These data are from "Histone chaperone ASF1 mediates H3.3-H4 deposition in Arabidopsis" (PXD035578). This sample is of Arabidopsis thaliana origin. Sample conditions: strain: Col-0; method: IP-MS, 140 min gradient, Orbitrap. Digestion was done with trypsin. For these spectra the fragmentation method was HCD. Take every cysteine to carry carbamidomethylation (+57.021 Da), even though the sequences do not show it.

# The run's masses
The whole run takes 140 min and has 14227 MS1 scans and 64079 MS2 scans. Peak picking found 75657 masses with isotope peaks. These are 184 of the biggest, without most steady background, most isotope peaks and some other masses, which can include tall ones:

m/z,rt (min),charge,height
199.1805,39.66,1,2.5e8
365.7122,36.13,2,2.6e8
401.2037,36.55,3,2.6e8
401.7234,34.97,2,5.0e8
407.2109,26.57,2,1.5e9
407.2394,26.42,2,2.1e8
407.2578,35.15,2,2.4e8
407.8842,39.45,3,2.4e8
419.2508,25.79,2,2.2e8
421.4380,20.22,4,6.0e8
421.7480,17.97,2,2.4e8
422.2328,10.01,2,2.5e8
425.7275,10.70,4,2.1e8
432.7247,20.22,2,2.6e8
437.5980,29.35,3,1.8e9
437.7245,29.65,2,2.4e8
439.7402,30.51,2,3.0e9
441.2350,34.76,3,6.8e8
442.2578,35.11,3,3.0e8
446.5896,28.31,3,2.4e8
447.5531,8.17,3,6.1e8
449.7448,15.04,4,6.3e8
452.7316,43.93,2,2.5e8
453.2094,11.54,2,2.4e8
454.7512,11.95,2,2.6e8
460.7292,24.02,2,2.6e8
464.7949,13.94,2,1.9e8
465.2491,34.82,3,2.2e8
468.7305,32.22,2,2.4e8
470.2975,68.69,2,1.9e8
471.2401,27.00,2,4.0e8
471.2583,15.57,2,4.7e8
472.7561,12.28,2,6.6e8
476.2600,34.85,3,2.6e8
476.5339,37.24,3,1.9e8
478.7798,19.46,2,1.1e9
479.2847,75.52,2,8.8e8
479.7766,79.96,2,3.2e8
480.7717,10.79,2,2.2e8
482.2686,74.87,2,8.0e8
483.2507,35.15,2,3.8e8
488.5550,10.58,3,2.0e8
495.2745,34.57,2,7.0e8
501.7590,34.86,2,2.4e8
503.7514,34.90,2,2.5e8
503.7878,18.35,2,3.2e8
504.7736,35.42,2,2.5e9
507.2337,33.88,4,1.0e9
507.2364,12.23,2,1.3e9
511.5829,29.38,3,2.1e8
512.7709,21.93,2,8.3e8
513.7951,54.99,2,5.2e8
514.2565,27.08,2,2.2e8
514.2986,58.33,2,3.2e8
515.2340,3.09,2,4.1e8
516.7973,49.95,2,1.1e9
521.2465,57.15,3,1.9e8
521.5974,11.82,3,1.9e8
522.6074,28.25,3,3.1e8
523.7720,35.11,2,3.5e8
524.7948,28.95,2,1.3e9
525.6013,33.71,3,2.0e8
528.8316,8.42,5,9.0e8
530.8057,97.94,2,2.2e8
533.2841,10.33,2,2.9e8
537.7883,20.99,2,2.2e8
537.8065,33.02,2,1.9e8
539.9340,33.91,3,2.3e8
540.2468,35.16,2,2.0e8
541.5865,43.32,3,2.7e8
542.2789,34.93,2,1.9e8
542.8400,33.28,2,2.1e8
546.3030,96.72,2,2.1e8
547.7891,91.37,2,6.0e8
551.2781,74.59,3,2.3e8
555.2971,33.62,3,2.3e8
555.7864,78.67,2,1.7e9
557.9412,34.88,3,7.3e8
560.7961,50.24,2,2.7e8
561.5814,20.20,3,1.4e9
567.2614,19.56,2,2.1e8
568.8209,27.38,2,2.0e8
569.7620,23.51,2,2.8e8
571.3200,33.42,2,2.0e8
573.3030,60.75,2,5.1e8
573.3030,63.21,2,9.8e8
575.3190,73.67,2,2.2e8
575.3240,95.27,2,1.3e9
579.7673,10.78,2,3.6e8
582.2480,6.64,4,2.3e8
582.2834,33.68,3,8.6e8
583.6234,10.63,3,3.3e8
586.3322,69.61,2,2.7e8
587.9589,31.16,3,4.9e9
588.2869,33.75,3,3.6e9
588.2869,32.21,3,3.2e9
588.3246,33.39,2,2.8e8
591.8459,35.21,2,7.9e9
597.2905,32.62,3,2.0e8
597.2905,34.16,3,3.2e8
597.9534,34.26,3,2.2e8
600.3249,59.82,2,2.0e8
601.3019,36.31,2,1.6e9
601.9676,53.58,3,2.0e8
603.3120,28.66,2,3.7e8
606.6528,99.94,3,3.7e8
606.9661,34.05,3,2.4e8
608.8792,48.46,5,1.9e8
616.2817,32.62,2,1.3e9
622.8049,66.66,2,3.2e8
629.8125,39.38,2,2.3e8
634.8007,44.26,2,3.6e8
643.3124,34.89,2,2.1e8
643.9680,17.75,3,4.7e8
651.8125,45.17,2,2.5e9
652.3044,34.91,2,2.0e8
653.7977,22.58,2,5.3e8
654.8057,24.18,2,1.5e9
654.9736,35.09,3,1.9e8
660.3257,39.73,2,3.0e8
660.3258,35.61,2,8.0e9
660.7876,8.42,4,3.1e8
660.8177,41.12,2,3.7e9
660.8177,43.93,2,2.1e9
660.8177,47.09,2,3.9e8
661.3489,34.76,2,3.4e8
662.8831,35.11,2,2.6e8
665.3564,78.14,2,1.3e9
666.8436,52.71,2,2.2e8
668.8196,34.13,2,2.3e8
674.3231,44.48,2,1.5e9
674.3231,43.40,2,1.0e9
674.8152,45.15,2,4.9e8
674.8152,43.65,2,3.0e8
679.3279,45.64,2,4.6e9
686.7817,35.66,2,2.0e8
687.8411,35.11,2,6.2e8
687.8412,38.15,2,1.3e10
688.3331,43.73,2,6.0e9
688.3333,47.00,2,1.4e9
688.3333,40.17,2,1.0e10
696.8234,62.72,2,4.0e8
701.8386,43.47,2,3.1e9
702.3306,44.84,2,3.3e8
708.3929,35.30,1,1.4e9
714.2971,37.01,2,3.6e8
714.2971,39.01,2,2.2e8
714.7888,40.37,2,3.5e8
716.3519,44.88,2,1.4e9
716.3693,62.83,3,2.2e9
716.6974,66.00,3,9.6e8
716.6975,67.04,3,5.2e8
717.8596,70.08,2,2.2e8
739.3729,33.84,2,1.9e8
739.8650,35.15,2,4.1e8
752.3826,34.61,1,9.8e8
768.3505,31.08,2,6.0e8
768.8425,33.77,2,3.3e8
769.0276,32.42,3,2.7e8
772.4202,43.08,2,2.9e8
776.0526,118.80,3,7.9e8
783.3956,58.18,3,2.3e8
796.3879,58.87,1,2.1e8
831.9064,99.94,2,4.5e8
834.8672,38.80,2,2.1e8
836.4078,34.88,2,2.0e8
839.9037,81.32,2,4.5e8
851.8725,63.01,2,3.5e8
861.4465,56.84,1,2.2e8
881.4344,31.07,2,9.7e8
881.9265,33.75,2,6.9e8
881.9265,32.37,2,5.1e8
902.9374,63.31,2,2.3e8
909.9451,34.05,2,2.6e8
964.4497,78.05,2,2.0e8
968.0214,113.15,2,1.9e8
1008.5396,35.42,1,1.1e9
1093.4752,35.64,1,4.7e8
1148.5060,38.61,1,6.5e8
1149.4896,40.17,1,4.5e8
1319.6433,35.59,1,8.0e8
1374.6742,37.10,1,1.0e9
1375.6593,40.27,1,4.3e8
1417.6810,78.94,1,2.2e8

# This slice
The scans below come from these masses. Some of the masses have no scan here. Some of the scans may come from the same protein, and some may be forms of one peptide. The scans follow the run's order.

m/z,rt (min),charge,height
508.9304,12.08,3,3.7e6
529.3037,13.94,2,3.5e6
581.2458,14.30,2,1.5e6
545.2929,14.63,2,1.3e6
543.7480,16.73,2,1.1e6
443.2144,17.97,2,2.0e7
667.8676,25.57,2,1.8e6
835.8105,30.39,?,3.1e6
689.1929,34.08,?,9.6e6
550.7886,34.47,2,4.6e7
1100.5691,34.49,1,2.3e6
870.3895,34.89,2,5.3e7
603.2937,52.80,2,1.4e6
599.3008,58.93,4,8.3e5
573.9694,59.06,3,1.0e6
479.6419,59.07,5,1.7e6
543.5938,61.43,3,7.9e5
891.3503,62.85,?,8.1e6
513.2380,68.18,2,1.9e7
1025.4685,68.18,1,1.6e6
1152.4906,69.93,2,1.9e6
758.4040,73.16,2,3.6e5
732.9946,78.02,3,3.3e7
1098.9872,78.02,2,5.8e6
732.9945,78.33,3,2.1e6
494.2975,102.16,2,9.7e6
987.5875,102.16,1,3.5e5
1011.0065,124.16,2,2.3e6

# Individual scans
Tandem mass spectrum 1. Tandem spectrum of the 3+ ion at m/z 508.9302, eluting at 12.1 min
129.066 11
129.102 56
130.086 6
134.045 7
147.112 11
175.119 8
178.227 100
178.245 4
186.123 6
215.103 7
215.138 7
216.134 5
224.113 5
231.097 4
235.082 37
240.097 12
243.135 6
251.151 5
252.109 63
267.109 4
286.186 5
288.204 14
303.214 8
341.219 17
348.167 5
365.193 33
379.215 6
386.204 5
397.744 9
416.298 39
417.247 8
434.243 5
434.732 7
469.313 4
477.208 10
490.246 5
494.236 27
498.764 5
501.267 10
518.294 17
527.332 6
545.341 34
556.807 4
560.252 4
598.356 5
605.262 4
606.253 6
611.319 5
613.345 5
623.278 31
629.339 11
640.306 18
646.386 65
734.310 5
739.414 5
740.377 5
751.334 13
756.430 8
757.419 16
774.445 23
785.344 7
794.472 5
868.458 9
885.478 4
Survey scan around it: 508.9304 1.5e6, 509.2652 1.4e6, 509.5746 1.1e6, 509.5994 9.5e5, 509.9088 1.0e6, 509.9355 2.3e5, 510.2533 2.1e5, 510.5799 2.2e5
Assignments: 147.112 = y1 +K, 303.214 = y2 +R, 416.298 = y3 +I, 545.341 = y4 +E, 646.386 = y5 +T, 774.445 = y6 +Q, 252.109 = b2 +NH, 365.193 = b3 +L, 494.236 = b4 +E, 623.278 = b5 +E, 751.334 = b6 +Q, 129.102 = y1-H2O, 130.086 = y1-NH3, 286.186 = y2-NH3, 527.332 = y4-H2O, 756.430 = y6-H2O, 757.419 = y6-NH3, 379.215 = y6-NH3²⁺, 885.478 = y7-NH3, 235.082 = b2-NH3, 348.167 = b3-NH3, 477.208 = b4-NH3, 605.262 = b5-H2O, 606.253 = b5-NH3, 734.310 = b6-NH3, 224.113 = a2, 215.138 = internal-LE-CO, 231.097 = internal-TE, 243.135 = internal-LE, 251.151 = internal-HL
Peptide: NHLEEQQTEIRK
Confidence in the match: confident
Protein: Protein CROWDED NUCLEI 1 (CRWN1, F4HRT5)

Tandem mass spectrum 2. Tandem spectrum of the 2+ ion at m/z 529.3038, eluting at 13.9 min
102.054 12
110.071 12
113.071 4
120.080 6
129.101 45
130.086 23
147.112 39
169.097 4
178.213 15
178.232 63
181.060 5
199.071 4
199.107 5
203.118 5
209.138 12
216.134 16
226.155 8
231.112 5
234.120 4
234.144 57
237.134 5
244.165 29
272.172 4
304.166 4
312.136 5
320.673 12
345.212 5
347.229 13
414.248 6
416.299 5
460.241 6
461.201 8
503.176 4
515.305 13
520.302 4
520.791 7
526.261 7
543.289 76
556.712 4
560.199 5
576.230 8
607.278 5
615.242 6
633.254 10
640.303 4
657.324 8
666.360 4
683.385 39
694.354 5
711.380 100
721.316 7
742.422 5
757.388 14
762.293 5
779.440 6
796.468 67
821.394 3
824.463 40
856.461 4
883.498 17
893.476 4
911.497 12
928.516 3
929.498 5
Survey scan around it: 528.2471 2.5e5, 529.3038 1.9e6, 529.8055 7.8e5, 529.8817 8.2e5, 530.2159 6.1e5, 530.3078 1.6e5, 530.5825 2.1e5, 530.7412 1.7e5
Assignments: 147.112 = y1 +K, 234.144 = y2 +S, 347.229 = y3 +L, 414.248 = b4, 543.289 = b5 +E, 320.673 = b6²⁺ +P, 711.380 = b7 +A, 824.463 = b8 +L, 911.497 = b9 +S, 129.101 = y1-H2O, 130.086 = y1-NH3, 216.134 = y2-H2O, 883.498 = y9-H2O, 526.261 = b5-NH3, 694.354 = b7-NH3, 893.476 = b9-H2O, 683.385 = a7, 796.468 = a8, 520.302 = prec-H2O²⁺, 520.791 = prec-NH3²⁺, 169.097 = internal-PA, 102.054 = imm(E)
Peptide: RVTGEPALSK
Confidence in the match: fairly confident
Protein: Protein CROWDED NUCLEI 1 (CRWN1, F4HRT5)

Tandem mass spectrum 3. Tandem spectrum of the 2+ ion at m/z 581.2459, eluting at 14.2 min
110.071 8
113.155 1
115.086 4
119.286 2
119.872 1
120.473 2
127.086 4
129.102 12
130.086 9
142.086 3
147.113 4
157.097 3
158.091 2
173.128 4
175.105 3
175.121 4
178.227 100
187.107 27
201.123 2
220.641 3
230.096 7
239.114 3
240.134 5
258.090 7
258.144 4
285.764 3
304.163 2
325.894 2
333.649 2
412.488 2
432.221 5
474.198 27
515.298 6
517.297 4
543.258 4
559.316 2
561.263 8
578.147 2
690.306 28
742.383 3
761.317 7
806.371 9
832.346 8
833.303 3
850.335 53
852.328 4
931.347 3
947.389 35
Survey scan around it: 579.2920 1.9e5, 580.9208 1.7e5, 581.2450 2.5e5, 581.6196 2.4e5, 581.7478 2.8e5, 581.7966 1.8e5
Assignments: 175.121 = y1 +R, 304.163 = y2 +E, 432.221 = y3 +Q, 561.263 = y4 +E, 690.306 = y5 +E, 850.335 = y6 +C, 947.389 = y7 +P, 474.198 = y7²⁺, 158.091 = y1-NH3, 543.258 = y4-H2O, 833.303 = y6-NH3, 187.107 = a2, 230.096 = internal-PC-CO, 258.090 = internal-PC
Peptide: DVPCEEQER
Confidence in the match: confident
Protein: GLABROUS1 enhancer-binding protein-like 3 (GPL3, Q9SJM4)

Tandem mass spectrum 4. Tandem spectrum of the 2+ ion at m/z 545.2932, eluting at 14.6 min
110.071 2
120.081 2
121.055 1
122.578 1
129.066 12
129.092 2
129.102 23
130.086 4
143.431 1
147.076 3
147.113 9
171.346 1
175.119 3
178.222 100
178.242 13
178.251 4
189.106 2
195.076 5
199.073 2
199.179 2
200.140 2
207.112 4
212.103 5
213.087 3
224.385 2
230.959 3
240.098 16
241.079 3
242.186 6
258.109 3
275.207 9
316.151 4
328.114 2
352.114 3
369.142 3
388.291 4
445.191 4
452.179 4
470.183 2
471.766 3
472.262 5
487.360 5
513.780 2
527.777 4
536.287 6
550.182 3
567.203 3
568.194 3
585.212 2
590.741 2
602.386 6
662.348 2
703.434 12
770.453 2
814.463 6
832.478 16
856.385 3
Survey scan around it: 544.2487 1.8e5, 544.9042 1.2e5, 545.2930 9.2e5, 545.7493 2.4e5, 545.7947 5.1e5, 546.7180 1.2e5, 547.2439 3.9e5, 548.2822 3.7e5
Assignments: 147.113 = y1 +K, 275.207 = y2 +K, 388.291 = y3 +L, 487.360 = y4 +V, 602.386 = y5 +D, 703.434 = y6 +T, 832.478 = y7 +E, 258.109 = b2 +EQ, 129.102 = y1-H2O, 130.086 = y1-NH3, 814.463 = y7-H2O, 471.766 = y8-H2O²⁺, 472.262 = y8-NH3²⁺, 240.098 = b2-H2O, 241.079 = b2-NH3, 369.142 = b3-H2O, 470.183 = b4-H2O, 585.212 = b5-H2O, 536.287 = prec-H2O²⁺, 316.151 = internal-TDV, 445.191 = internal-ETDV
Peptide: EQETDVLKK
Confidence in the match: confident
Protein: Protein CROWDED NUCLEI 1 (CRWN1, F4HRT5)

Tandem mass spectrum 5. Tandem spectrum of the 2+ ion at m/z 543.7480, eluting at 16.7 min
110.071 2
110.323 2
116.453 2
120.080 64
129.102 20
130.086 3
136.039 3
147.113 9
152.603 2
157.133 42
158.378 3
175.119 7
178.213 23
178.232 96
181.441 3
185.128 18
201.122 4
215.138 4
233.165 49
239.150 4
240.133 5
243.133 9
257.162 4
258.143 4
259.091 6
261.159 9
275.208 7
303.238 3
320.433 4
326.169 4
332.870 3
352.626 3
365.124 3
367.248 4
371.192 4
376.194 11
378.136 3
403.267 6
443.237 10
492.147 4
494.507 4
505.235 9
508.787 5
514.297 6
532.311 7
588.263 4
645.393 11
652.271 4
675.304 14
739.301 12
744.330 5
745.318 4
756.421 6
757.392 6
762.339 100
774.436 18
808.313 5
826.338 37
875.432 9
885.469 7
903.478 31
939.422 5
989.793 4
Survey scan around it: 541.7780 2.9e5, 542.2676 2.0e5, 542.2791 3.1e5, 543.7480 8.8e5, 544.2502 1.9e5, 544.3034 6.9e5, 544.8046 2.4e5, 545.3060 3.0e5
Assignments: 175.119 = y1 +R, 376.194 = y3 +SN, 505.235 = y4 +E, 652.271 = y5 +M[+15.9949], 739.301 = y6 +S, 826.338 = y7 +S, 939.422 = y8 +L, 261.159 = b2 +FL, 675.304 = y6-CH4SO, 762.339 = y7-CH4SO, 233.165 = a2, 120.080 = imm(F)
Peptide: FLSSM[+15.9949]ESNR
Confidence in the match: confident
Protein: Protein CROWDED NUCLEI 1 (CRWN1, F4HRT5)
Probably mixed in: ALEEIEQKK (2+), giving 147.113 = y1, 185.128 = b2, 275.208 = y2, 403.267 = y3, 532.311 = y4, 645.393 = y5, 774.436 = y6, 903.478 = y7

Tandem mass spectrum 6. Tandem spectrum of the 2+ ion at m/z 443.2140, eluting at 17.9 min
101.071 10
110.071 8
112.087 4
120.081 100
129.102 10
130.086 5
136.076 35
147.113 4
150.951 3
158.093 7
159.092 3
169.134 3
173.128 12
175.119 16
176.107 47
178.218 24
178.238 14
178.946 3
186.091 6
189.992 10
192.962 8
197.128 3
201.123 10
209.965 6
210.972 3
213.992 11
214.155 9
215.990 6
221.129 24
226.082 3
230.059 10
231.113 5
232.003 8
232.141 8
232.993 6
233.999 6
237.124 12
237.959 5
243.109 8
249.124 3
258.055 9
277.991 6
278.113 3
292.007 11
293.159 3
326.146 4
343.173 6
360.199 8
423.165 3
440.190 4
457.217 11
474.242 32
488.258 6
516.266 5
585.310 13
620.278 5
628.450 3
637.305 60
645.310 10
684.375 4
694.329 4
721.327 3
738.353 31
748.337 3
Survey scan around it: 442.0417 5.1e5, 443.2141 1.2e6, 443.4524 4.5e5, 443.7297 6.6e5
Assignments: 175.119 = y1 +R, 232.141 = y2 +G, 360.199 = y3 +Q, 474.242 = y4 +N, 637.305 = y5 +Y, 738.353 = y6 +T, 249.124 = b2 +FT, 158.093 = y1-NH3, 343.173 = y3-NH3, 457.217 = y4-NH3, 620.278 = y5-NH3, 721.327 = y6-NH3, 231.113 = b2-H2O, 221.129 = a2, 243.109 = internal-NQ, 278.113 = internal-YN, 101.071 = imm(Q), 112.087 = imm(R-NH3), 120.081 = imm(F), 136.076 = imm(Y)
Peptide: FTYNQGR
Confidence in the match: confident
Protein: GLABROUS1 enhancer-binding protein-like 3 (GPL3, Q9SJM4)

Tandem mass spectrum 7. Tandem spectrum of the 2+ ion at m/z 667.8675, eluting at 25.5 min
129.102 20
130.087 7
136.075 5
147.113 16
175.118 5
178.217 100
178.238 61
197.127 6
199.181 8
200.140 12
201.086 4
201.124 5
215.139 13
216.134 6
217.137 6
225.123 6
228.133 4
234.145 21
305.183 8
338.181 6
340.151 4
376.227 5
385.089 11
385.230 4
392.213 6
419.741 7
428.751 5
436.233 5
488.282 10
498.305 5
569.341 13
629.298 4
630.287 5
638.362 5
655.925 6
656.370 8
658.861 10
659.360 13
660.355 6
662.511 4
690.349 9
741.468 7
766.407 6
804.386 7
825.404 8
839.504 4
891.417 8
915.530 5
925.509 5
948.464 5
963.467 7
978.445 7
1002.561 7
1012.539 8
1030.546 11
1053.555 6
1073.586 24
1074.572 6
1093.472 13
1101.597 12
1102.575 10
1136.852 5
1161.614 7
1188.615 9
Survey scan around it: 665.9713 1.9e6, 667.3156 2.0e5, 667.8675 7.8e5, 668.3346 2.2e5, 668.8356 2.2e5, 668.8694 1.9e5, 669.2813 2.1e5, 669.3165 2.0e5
Assignments: 147.113 = y1 +K, 234.145 = y2 +S, 305.183 = y3 +A, 392.213 = y4 +S, 766.407 = y8, 569.341 = b5, 656.370 = b6 +S, 385.230 = b7²⁺ +L, 428.751 = b8²⁺ +S, 1030.546 = b10 +SS, 1101.597 = b11 +A, 1188.615 = b12 +S, 129.102 = y1-H2O, 130.087 = y1-NH3, 216.134 = y2-H2O, 1161.614 = y12-NH3, 638.362 = b6-H2O, 376.227 = b7-H2O²⁺, 419.741 = b8-H2O²⁺, 925.509 = b9-H2O, 1012.539 = b10-H2O, 1002.561 = a10, 658.861 = prec-H2O²⁺, 659.360 = prec-NH3²⁺
Peptide: RTTPLSLSSSASK
Confidence in the match: confident
Protein: GLABROUS1 enhancer-binding protein-like 3 (GPL3, Q9SJM4)

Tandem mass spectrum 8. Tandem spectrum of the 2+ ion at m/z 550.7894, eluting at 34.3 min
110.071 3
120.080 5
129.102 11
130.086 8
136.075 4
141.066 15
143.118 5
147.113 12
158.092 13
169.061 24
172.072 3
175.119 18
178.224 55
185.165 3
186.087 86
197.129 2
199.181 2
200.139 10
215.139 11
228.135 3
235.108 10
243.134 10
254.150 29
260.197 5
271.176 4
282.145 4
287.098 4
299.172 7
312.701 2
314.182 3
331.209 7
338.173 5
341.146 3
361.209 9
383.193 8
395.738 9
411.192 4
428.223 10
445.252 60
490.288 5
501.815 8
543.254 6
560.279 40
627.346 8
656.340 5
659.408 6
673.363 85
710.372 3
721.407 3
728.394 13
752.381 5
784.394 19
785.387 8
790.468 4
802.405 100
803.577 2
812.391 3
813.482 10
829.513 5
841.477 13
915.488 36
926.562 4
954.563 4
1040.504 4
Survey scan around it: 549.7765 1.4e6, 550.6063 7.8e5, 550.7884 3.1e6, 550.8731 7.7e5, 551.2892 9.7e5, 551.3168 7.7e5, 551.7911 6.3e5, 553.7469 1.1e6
Assignments: 175.119 = y1 +R, 331.209 = y3 +GV, 445.252 = y4 +N, 560.279 = y5 +D, 673.363 = y6 +I, 802.405 = y7 +E, 915.488 = y8 +I, 186.087 = b2 +AN, 299.172 = b3 +I, 314.182 = y3-NH3, 428.223 = y4-NH3, 543.254 = y5-NH3, 656.340 = y6-NH3, 784.394 = y7-H2O, 169.061 = b2-NH3, 282.145 = b3-NH3, 158.092 = a2, 271.176 = a3, 172.072 = internal-NG, 200.139 = internal-NI-CO, 215.139 = internal-IE-CO, 228.135 = internal-NI, 243.134 = internal-IE, 287.098 = internal-DNG
Peptide: ANIEIDNGVR
Confidence in the match: confident
Protein: GLABROUS1 enhancer-binding protein-like 3 (GPL3, Q9SJM4)

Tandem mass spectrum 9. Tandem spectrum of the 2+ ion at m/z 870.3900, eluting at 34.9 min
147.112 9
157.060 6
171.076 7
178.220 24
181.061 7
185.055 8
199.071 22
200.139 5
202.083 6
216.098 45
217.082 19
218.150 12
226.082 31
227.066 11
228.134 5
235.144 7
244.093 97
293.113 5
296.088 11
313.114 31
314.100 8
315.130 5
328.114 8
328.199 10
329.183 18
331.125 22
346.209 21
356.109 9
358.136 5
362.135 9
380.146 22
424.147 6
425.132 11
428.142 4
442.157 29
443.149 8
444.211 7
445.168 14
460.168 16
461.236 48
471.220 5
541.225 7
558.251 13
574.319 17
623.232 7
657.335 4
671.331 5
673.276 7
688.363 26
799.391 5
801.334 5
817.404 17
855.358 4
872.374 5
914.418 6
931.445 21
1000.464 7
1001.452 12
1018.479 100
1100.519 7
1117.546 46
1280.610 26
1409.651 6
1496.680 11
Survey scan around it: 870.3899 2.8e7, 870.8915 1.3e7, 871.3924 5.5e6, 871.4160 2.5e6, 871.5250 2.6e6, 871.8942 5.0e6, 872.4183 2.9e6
Assignments: 147.112 = y1 +K, 218.150 = y2 +A, 346.209 = y3 +Q, 461.236 = y4 +D, 574.319 = y5 +I, 688.363 = y6 +N, 817.404 = y7 +E, 931.445 = y8 +N, 1018.479 = y9 +S, 1117.546 = y10 +V, 1280.610 = y11 +Y, 1409.651 = y12 +E, 1496.680 = y13 +S, 244.093 = b2 +NE, 331.125 = b3 +S, 460.168 = b4 +E, 623.232 = b5 +Y, 200.139 = y2-H2O, 328.199 = y3-H2O, 329.183 = y3-NH3, 444.211 = y4-NH3, 671.331 = y6-NH3, 799.391 = y7-H2O, 914.418 = y8-NH3, 1000.464 = y9-H2O, 1001.452 = y9-NH3, 1100.519 = y10-NH3, 226.082 = b2-H2O, 227.066 = b2-NH3, 313.114 = b3-H2O, 314.100 = b3-NH3, 442.157 = b4-H2O, 216.098 = a2, 199.071 = internal-ES-H2O, 202.083 = internal-SN, 217.082 = internal-ES, 228.134 = internal-NI, 293.113 = internal-EY, 315.130 = internal-DQA, 358.136 = internal-NEN, 362.135 = internal-SEY-H2O, 380.146 = internal-SEY, 445.168 = internal-SNEN, 471.220 = internal-NENI
Peptide: NESEYVSNENIDQAK
Confidence in the match: confident
Protein: GLABROUS1 enhancer-binding protein-like 3 (GPL3, Q9SJM4)

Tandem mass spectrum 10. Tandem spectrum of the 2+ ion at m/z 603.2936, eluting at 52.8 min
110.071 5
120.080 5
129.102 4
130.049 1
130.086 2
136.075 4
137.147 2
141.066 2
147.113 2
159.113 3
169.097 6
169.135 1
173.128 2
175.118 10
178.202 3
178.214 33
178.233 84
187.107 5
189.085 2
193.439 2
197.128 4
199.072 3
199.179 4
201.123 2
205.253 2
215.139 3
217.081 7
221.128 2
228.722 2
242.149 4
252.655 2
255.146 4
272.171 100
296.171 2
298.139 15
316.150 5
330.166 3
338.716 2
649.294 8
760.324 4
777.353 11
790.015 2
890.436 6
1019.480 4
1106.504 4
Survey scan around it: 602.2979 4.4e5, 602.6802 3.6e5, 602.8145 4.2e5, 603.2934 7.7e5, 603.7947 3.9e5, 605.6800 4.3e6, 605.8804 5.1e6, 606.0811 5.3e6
Assignments: 175.118 = y1 +R, 272.171 = y2 +P, 649.294 = y5 +FDD, 777.353 = y6 +Q, 890.436 = y7 +I, 1019.480 = y8 +E, 1106.504 = y9 +S, 187.107 = b2 +VS, 316.150 = b3 +E, 255.146 = y2-NH3, 760.324 = y6-NH3, 169.097 = b2-H2O, 298.139 = b3-H2O, 159.113 = a2, 189.085 = internal-SE-CO, 199.072 = internal-SE-H2O, 217.081 = internal-SE, 242.149 = internal-IQ, 330.166 = internal-SEI, 120.080 = imm(F)
Peptide: VSEIQFDDPR
Confidence in the match: confident
Protein: Protein CROWDED NUCLEI 1 (CRWN1, F4HRT5)

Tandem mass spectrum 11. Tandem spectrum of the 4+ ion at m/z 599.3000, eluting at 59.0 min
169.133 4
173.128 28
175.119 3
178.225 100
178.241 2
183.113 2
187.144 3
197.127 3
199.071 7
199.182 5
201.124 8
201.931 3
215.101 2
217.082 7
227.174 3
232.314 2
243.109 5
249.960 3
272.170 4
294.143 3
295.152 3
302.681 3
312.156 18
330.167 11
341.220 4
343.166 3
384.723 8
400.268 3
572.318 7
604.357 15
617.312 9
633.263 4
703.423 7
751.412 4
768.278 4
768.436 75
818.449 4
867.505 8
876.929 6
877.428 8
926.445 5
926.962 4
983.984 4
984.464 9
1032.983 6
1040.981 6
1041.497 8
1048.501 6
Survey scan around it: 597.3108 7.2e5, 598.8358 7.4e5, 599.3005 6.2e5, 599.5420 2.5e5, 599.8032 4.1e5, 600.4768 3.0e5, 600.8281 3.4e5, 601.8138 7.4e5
Assignments: 175.119 = y1 +R, 272.170 = y2 +P, 400.268 = y3 +K, 604.357 = y5 +GF, 302.681 = y5²⁺, 703.423 = y6 +V, 818.449 = y7 +D, 1048.501 = y9 +DD, 876.929 = y15²⁺, 926.445 = y16²⁺ +V, 983.984 = y17²⁺ +D, 1040.981 = y18²⁺ +N, 201.124 = b2 +SI, 183.113 = b2-H2O, 173.128 = a2, 341.220 = internal-ILN, 877.428 = y15²⁺ iso1
Peptide: SILNDVARPHNEDDDVGFKPR
Confidence in the match: confident
Protein: hypothetical protein (AN1_LOCUS26742, A0A654GF01)

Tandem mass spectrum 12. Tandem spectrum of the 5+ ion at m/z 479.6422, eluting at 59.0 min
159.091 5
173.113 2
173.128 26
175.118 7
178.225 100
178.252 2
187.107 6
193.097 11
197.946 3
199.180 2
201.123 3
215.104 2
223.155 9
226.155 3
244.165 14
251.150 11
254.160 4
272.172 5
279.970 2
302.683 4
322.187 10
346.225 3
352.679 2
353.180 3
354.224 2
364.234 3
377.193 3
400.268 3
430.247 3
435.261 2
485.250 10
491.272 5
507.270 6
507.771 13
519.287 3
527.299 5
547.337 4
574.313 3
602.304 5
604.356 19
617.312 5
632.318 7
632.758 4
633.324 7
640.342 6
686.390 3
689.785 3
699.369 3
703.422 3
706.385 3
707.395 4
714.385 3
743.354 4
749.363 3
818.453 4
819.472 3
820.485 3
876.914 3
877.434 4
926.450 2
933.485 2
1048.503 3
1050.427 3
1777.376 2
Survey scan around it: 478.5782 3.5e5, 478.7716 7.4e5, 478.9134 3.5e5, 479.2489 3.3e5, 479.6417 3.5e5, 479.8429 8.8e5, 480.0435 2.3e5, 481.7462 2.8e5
Same neutral mass as scan 11, at another charge and at about the same time. Recurring here: that scan's y3, y5, y5²⁺, y6, y7, y9, y15²⁺ and y16²⁺.
Assignments: 175.118 = y1 +R, 272.172 = y2 +P, 400.268 = y3 +K, 547.337 = y4 +F, 604.356 = y5 +G, 302.683 = y5²⁺, 703.422 = y6 +V, 818.453 = y7 +D, 933.485 = y8 +D, 1048.503 = y9 +D, 876.914 = y15²⁺, 926.450 = y16²⁺ +V, 201.123 = b2 +SI, 254.160 = y2-H2O, 686.390 = y6-NH3, 173.128 = a2
Peptide: SILNDVARPHNEDDDVGFKPR
Confidence in the match: confident
Protein: hypothetical protein (AN1_LOCUS26742, A0A654GF01)
Probably mixed in: HLLYWPK (2+), giving 244.165 = y2, 251.150 = b2, 364.234 = b3, 430.247 = y3, 527.299 = b4, 819.472 = y6

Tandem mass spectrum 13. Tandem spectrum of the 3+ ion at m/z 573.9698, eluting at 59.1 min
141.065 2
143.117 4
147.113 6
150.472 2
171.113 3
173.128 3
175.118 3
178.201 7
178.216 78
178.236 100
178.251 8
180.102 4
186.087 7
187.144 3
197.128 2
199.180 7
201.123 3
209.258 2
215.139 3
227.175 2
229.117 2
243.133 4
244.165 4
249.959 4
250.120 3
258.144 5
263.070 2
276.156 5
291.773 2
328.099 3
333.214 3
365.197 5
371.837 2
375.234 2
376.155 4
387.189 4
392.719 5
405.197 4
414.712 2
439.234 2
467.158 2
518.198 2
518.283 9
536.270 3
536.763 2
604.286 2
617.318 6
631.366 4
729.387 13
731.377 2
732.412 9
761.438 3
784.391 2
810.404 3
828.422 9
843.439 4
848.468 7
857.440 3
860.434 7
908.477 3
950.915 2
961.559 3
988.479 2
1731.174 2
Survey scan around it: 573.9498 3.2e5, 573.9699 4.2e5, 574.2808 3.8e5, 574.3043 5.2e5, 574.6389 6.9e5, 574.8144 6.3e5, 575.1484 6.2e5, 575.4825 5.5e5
Assignments: 147.113 = y1 +K, 276.156 = y2 +E, 405.197 = y3 +E, 518.283 = y4 +L, 631.366 = y5 +I, 732.412 = y6 +T, 729.387 = b6, 365.197 = b6²⁺, 860.434 = b7 +M, 988.479 = b8 +Q, 258.144 = y2-H2O, 387.189 = y3-H2O, 843.439 = y7-NH3, 536.270 = b9-H2O²⁺
Peptide: RKLESDMQTILEEK
Confidence in the match: confident
Protein: Protein CROWDED NUCLEI 1 (CRWN1, F4HRT5)

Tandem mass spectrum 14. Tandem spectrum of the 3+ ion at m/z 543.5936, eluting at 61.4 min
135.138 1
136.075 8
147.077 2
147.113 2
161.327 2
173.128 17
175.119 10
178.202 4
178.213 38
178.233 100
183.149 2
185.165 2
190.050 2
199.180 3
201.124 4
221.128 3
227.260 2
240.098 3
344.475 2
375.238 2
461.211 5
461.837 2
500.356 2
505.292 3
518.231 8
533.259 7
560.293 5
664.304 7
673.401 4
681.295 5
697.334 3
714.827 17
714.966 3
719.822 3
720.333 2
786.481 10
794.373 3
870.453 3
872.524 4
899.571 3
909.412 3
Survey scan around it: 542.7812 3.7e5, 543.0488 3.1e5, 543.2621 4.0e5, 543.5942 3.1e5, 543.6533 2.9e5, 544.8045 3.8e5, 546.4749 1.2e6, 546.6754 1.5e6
Assignments: 175.119 = y1 +R, 461.211 = y4 +GND, 518.231 = y5 +G, 681.295 = y6 +Y, 794.373 = y7 +L, 909.412 = y8 +D, 533.259 = y9²⁺ +R, 664.304 = y11²⁺ +FD, 714.827 = y12²⁺ +T, 201.124 = b2 +SL, 173.128 = a2, 136.075 = imm(Y)
Peptide: SLTFDRDLYGGNDR
Confidence in the match: confident
Protein: hypothetical protein (AN1_LOCUS26742, A0A654GF01)

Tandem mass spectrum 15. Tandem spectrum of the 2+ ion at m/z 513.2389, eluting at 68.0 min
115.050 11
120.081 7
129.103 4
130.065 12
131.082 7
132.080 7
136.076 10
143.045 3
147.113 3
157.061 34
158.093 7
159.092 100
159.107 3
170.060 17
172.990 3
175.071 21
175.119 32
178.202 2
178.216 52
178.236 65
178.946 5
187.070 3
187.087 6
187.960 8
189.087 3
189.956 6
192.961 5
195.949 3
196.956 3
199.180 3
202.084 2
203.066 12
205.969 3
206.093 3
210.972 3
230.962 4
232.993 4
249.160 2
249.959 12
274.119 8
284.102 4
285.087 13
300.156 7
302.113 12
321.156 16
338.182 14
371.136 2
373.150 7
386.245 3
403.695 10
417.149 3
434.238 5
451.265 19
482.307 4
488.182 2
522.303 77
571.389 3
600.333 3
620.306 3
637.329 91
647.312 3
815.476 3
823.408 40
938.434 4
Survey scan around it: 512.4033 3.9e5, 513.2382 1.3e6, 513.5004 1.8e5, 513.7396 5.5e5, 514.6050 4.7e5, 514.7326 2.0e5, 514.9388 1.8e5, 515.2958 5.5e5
Assignments: 175.119 = y1 +R, 338.182 = y2 +Y, 451.265 = y3 +L, 522.303 = y4 +A, 637.329 = y5 +D, 823.408 = y6 +W, 938.434 = y7 +D, 203.066 = b2 +SD, 158.093 = y1-NH3, 321.156 = y2-NH3, 434.238 = y3-NH3, 620.306 = y5-NH3, 403.695 = y6-NH3²⁺, 371.136 = b3-H2O, 175.071 = a2, 187.070 = internal-DA, 274.119 = internal-DW-CO, 300.156 = internal-DAL, 302.113 = internal-DW, 373.150 = internal-WDA, 136.076 = imm(Y), 159.092 = imm(W)
Peptide: SDWDALYR
Confidence in the match: confident
Protein: GLABROUS1 enhancer-binding protein-like 3 (GPL3, Q9SJM4)

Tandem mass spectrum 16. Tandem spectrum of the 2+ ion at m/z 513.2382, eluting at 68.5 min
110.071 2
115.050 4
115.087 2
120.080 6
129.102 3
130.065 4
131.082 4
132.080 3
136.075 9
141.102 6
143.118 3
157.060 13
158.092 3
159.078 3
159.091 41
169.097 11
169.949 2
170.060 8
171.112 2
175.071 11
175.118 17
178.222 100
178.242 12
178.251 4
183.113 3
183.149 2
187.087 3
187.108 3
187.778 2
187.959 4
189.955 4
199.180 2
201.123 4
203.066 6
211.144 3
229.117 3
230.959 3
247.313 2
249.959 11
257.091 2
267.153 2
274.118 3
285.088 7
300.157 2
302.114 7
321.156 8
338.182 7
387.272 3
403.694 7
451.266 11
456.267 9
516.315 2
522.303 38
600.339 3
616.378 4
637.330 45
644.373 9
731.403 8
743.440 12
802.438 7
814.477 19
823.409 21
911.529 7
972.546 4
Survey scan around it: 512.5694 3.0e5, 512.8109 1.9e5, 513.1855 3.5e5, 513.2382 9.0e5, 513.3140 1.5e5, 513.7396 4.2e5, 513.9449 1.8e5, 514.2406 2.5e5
The same precursor as scan 15 and at about the same time. Recurring here: that scan's b2, y1, y2, y3, y4, y5 and y6.
Assignments: 175.118 = y1 +R, 338.182 = y2 +Y, 451.266 = y3 +L, 522.303 = y4 +A, 637.330 = y5 +D, 823.409 = y6 +W, 203.066 = b2 +SD, 158.092 = y1-NH3, 321.156 = y2-NH3, 403.694 = y6-NH3²⁺, 175.071 = a2, 300.157 = internal-DAL, 136.075 = imm(Y), 159.091 = imm(W)
Peptide: SDWDALYR
Confidence in the match: confident
Protein: GLABROUS1 enhancer-binding protein-like 3 (GPL3, Q9SJM4)
Probably mixed in: IPAVQELVR (2+), giving 211.144 = b2, 387.272 = y3, 516.315 = y4, 644.373 = y5, 743.440 = y6, 814.477 = y7, 911.529 = y8

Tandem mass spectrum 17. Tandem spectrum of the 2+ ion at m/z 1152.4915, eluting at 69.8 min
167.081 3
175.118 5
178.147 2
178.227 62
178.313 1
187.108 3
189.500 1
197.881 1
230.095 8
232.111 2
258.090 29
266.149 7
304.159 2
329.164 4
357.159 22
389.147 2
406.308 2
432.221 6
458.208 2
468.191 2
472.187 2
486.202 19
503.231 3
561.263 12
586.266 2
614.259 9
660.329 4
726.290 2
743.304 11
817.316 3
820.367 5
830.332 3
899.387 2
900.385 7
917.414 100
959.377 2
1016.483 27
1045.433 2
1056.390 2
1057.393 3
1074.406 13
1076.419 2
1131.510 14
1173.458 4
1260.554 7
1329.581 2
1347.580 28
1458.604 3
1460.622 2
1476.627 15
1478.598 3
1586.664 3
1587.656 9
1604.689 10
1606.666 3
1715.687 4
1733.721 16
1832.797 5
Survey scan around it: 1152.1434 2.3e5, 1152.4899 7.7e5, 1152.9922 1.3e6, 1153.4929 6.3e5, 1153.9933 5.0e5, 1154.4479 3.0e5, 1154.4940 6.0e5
Assignments: 175.118 = y1 +R, 304.159 = y2 +E, 432.221 = y3 +Q, 561.263 = y4 +E, 660.329 = y5 +V, 820.367 = y6 +C, 917.414 = y7 +P, 1016.483 = y8 +V, 1131.510 = y9 +D, 1260.554 = y10 +E, 1347.580 = y11 +S, 1476.627 = y12 +E, 1604.689 = y13 +Q, 1733.721 = y14 +E, 1832.797 = y15 +V, 1045.433 = y17²⁺ +PC, 472.187 = b4, 1173.458 = b10, 900.385 = y7-NH3, 1329.581 = y11-H2O, 1458.604 = y12-H2O, 1586.664 = y13-H2O, 1587.656 = y13-NH3, 187.108 = a2, 230.095 = internal-PC-CO, 258.090 = internal-PC, 357.159 = internal-VPC, 389.147 = internal-CVE, 486.202 = internal-PCVE, 614.259 = internal-PCVEQ, 743.304 = internal-PCVEQE
Peptide: DVPCVEQESEDVPCVEQER
Confidence in the match: confident
Protein: GLABROUS1 enhancer-binding protein-like 3 (GPL3, Q9SJM4)

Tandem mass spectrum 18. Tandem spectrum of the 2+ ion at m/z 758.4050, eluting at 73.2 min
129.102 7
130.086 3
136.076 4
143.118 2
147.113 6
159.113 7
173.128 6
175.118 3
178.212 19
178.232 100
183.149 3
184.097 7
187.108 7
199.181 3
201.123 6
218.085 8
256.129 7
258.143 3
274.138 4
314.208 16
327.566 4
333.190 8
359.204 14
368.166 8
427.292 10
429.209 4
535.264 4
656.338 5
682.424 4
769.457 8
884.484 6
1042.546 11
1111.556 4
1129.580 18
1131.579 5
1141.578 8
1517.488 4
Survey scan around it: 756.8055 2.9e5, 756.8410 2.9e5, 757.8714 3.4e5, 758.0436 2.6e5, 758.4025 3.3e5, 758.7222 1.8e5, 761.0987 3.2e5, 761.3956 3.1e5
Assignments: 175.118 = y1 +R, 359.204 = y3 +PS, 682.424 = y6 +PLL, 769.457 = y7 +S, 884.484 = y8 +D, 1042.546 = y10 +GT, 1129.580 = y11 +S, 187.108 = b2 +SV, 274.138 = b3 +S, 256.129 = b3-H2O, 159.113 = a2, 258.143 = internal-ISG
Peptide: SVSISGTDSPLLPSR
Confidence in the match: confident
Protein: Nuclear poly(A) polymerase 4 (PAPS4, Q8VYW1)

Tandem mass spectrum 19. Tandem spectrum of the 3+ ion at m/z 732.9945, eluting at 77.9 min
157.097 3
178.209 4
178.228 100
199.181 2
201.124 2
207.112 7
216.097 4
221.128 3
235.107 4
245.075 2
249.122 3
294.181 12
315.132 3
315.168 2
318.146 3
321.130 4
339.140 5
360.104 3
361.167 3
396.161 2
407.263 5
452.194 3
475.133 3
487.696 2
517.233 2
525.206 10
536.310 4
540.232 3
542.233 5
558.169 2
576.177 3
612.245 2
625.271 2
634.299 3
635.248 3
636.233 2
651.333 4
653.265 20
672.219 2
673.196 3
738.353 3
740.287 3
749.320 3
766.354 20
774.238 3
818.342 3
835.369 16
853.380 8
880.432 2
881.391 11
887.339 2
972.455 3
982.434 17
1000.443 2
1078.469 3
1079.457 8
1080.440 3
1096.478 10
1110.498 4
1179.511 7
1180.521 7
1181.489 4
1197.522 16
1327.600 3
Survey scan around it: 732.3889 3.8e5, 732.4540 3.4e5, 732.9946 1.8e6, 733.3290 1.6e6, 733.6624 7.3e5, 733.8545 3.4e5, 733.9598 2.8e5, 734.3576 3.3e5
Assignments: 294.181 = y2 +FK, 407.263 = y3 +I, 536.310 = y4 +E, 651.333 = y5 +D, 881.391 = y7 +DD, 982.434 = y8 +T, 1096.478 = y9 +N, 1197.522 = y10 +T, 339.140 = b3 +SNH, 396.161 = b4 +G, 525.206 = b5 +E, 653.265 = b6 +Q, 766.354 = b7 +L, 853.380 = b8 +S, 1000.443 = b9 +F, 634.299 = y5-NH3, 1078.469 = y9-H2O, 1079.457 = y9-NH3, 540.232 = y9-NH3²⁺, 1179.511 = y10-H2O, 1180.521 = y10-NH3, 321.130 = b3-H2O, 635.248 = b6-H2O, 636.233 = b6-NH3, 749.320 = b7-NH3, 835.369 = b8-H2O, 887.339 = b16-NH3²⁺, 625.271 = a6, 738.353 = a7, 972.455 = a9, 201.124 = internal-LS, 207.112 = internal-SF-CO, 216.097 = internal-TN, 221.128 = internal-FT-CO, 235.107 = internal-SF, 245.075 = internal-DE, 249.122 = internal-FT, 315.132 = internal-GEQ, 360.104 = internal-DDE, 475.133 = internal-DDDE
Peptide: SNHGEQLSFTNTDDDEIFK
Confidence in the match: confident
Protein: GLABROUS1 enhancer-binding protein-like 3 (GPL3, Q9SJM4)

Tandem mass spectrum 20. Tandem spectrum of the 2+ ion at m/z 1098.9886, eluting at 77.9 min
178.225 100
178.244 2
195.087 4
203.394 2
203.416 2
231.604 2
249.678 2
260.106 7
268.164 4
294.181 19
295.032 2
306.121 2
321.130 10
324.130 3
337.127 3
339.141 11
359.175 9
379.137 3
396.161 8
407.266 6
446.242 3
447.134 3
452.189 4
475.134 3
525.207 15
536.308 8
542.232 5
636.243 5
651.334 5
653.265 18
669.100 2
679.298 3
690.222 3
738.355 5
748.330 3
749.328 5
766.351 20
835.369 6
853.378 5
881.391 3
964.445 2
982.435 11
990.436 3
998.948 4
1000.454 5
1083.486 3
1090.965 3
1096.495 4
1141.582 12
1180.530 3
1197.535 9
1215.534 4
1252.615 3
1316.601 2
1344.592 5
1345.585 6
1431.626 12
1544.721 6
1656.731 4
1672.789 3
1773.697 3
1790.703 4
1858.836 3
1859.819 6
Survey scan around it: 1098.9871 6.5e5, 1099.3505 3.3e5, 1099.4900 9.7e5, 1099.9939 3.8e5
Same neutral mass as scan 19, at another charge and at about the same time. Recurring here: that scan's y2, y3, y4, y5, y7, y8, y9 and y10.
Assignments: 294.181 = y2 +FK, 407.266 = y3 +I, 536.308 = y4 +E, 651.334 = y5 +D, 881.391 = y7 +DD, 982.435 = y8 +T, 1096.495 = y9 +N, 1197.535 = y10 +T, 1344.592 = y11 +F, 1544.721 = y13 +LS, 1672.789 = y14 +Q, 1858.836 = y16 +GE, 339.141 = b3 +SNH, 396.161 = b4 +G, 525.207 = b5 +E, 653.265 = b6 +Q, 766.351 = b7 +L, 853.378 = b8 +S, 1000.454 = b9 +F, 1215.534 = b11 +TN, 1316.601 = b12 +T, 1431.626 = b13 +D, 1790.703 = b16 +DDE, 964.445 = y8-H2O, 321.130 = b3-H2O, 379.137 = b4-NH3, 636.243 = b6-NH3, 748.330 = b7-H2O, 749.328 = b7-NH3, 835.369 = b8-H2O, 1083.486 = b10-H2O, 1773.697 = b16-NH3, 738.355 = a7, 195.087 = internal-HG, 306.121 = internal-HGE-H2O, 324.130 = internal-HGE, 447.134 = internal-TDDD, 452.189 = internal-HGEQ, 475.134 = internal-DDDE, 1345.585 = y11 iso1
Peptide: SNHGEQLSFTNTDDDEIFK
Confidence in the match: confident
Protein: GLABROUS1 enhancer-binding protein-like 3 (GPL3, Q9SJM4)

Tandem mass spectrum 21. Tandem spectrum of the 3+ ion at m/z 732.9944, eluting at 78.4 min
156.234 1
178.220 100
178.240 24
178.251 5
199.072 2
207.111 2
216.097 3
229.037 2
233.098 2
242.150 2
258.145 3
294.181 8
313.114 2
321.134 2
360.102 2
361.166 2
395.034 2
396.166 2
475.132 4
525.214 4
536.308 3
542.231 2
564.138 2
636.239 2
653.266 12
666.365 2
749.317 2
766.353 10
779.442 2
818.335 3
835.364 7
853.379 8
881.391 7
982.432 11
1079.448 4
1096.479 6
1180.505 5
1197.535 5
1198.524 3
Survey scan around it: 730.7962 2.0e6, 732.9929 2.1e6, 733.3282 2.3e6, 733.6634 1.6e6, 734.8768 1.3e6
Same precursor as scan 19 and at about the same time. The peaks in common include that scan's b7, b8, y2, y4, y7, y8, y9 and y10.
Assignments: 294.181 = y2 +FK, 536.308 = y4 +EI, 881.391 = y7 +DDD, 982.432 = y8 +T, 1096.479 = y9 +N, 1197.535 = y10 +T, 396.166 = b4, 525.214 = b5 +E, 653.266 = b6 +Q, 766.353 = b7 +L, 853.379 = b8 +S, 1079.448 = y9-NH3, 1180.505 = y10-NH3, 321.134 = b3-H2O, 636.239 = b6-NH3, 749.317 = b7-NH3, 835.364 = b8-H2O, 1198.524 = b11-NH3, 360.102 = internal-DDE, 475.132 = internal-DDDE
Peptide: SNHGEQLSFTNTDDDEIFK
Confidence in the match: confident
Protein: GLABROUS1 enhancer-binding protein-like 3 (GPL3, Q9SJM4)

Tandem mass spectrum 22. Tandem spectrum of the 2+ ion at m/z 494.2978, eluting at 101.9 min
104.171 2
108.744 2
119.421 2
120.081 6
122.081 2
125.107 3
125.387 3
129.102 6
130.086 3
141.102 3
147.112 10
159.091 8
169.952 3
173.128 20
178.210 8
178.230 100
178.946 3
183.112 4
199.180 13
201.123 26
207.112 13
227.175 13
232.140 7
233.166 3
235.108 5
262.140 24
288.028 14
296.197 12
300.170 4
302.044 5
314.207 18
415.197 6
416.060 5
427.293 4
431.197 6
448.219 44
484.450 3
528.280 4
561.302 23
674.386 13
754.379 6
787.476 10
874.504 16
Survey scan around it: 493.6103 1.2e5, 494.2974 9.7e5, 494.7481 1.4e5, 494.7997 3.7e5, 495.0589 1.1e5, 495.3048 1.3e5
Assignments: 147.112 = y1 +K, 262.140 = y2 +D, 448.219 = y3 +W, 561.302 = y4 +I, 674.386 = y5 +I, 787.476 = y6 +L, 874.504 = y7 +S, 201.123 = b2 +LS, 314.207 = b3 +L, 427.293 = b4 +I, 129.102 = y1-H2O, 130.086 = y1-NH3, 431.197 = y3-NH3, 183.112 = b2-H2O, 296.197 = b3-H2O, 173.128 = a2, 199.180 = internal-LI-CO, 227.175 = internal-LI, 300.170 = internal-IW, 415.197 = internal-IWD, 528.280 = internal-IIWD, 159.091 = imm(W)
Peptide: LSLIIWDK
Confidence in the match: confident
Protein: GLABROUS1 enhancer-binding protein-like 3 (GPL3, Q9SJM4)

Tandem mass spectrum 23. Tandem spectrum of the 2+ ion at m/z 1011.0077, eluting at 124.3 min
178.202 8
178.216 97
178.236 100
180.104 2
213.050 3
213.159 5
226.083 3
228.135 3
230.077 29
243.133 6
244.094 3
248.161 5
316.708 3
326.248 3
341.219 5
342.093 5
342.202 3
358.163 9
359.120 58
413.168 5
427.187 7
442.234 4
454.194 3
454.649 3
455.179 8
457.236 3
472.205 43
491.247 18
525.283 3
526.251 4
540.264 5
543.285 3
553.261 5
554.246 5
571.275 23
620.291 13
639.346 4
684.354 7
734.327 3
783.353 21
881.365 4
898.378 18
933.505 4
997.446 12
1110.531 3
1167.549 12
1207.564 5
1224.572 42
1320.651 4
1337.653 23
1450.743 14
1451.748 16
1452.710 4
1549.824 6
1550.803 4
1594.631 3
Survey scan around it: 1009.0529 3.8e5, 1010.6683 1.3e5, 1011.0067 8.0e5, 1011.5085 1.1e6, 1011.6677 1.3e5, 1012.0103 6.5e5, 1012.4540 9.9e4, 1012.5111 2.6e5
Assignments: 248.161 = y2 +TK, 491.247 = y4 +NE, 620.291 = y5 +E, 783.353 = y6 +Y, 898.378 = y7 +D, 997.446 = y8 +V, 1110.531 = y9 +I, 1167.549 = y10 +G, 1224.572 = y11 +G, 1337.653 = y12 +L, 1450.743 = y13 +I, 1549.824 = y14 +V, 230.077 = b2 +ND, 359.120 = b3 +E, 472.205 = b4 +L, 571.275 = b5 +V, 684.354 = b6 +I, 881.365 = y7-NH3, 1207.564 = y11-NH3, 1320.651 = y12-NH3, 213.050 = b2-NH3, 342.093 = b3-NH3, 454.194 = b4-H2O, 455.179 = b4-NH3, 553.261 = b5-H2O, 554.246 = b5-NH3, 213.159 = internal-LV, 226.083 = internal-EN-H2O, 228.135 = internal-LGG, 243.133 = internal-EL, 244.094 = internal-EN, 341.219 = internal-ILGG, 342.202 = internal-ELV, 358.163 = internal-DEL, 1451.748 = y13 iso1
Peptide: NDELVILGGIVDYENETK
Confidence in the match: confident
Protein: GLABROUS1 enhancer-binding protein-like 3 (GPL3, Q9SJM4)

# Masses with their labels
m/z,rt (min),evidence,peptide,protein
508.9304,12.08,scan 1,NHLEEQQTEIRK,CRWN1
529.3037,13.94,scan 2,RVTGEPALSK,CRWN1
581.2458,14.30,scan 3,DVPCEEQER,GPL3
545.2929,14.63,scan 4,EQETDVLKK,CRWN1
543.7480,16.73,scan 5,FLSSM[+15.9949]ESNR,CRWN1
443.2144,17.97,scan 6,FTYNQGR,GPL3
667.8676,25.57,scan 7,RTTPLSLSSSASK,GPL3
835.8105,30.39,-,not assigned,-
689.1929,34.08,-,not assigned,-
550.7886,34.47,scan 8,ANIEIDNGVR,GPL3
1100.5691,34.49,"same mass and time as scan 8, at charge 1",ANIEIDNGVR,GPL3
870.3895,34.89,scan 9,NESEYVSNENIDQAK,GPL3
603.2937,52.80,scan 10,VSEIQFDDPR,CRWN1
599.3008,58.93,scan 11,SILNDVARPHNEDDDVGFKPR,hypothetical protein (A0A654GF01)
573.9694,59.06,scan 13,RKLESDMQTILEEK,CRWN1
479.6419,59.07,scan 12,SILNDVARPHNEDDDVGFKPR,hypothetical protein (A0A654GF01)
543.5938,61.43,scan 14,SLTFDRDLYGGNDR,hypothetical protein (A0A654GF01)
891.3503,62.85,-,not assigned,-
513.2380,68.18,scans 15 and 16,SDWDALYR,GPL3
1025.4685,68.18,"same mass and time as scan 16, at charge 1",SDWDALYR,GPL3
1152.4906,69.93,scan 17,DVPCVEQESEDVPCVEQER,GPL3
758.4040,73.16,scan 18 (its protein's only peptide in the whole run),SVSISGTDSPLLPSR,PAPS4 (rests on one peptide)
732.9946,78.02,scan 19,SNHGEQLSFTNTDDDEIFK,GPL3
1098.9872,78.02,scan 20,SNHGEQLSFTNTDDDEIFK,GPL3
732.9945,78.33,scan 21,SNHGEQLSFTNTDDDEIFK,GPL3
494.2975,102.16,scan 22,LSLIIWDK,GPL3
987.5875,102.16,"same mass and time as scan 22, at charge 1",LSLIIWDK,GPL3
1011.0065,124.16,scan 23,NDELVILGGIVDYENETK,GPL3

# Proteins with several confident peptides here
- Scans 1, 2, 4, 5, 10 and 13: 6 peptides of Protein CROWDED NUCLEI 1 (CRWN1, F4HRT5). These scans cover residues 41-50, 306-314, 616-629, 684-695, 721-729 and 1019-1028 of its 1132 residues.
- Scans 3, 6, 7, 8, 9, 15, 16, 17, 19, 20, 21, 22 and 23: 10 peptides of GLABROUS1 enhancer-binding protein-like 3 (GPL3, Q9SJM4). These scans cover residues 48-60, 66-83, 88-95, 121-169, 190-208 and 216-234 of its 414 residues.
- Scans 11, 12 and 14: 2 peptides of hypothetical protein (AN1_LOCUS26742, A0A654GF01). These scans cover residues 27-40 and 76-96 of its 1270 residues.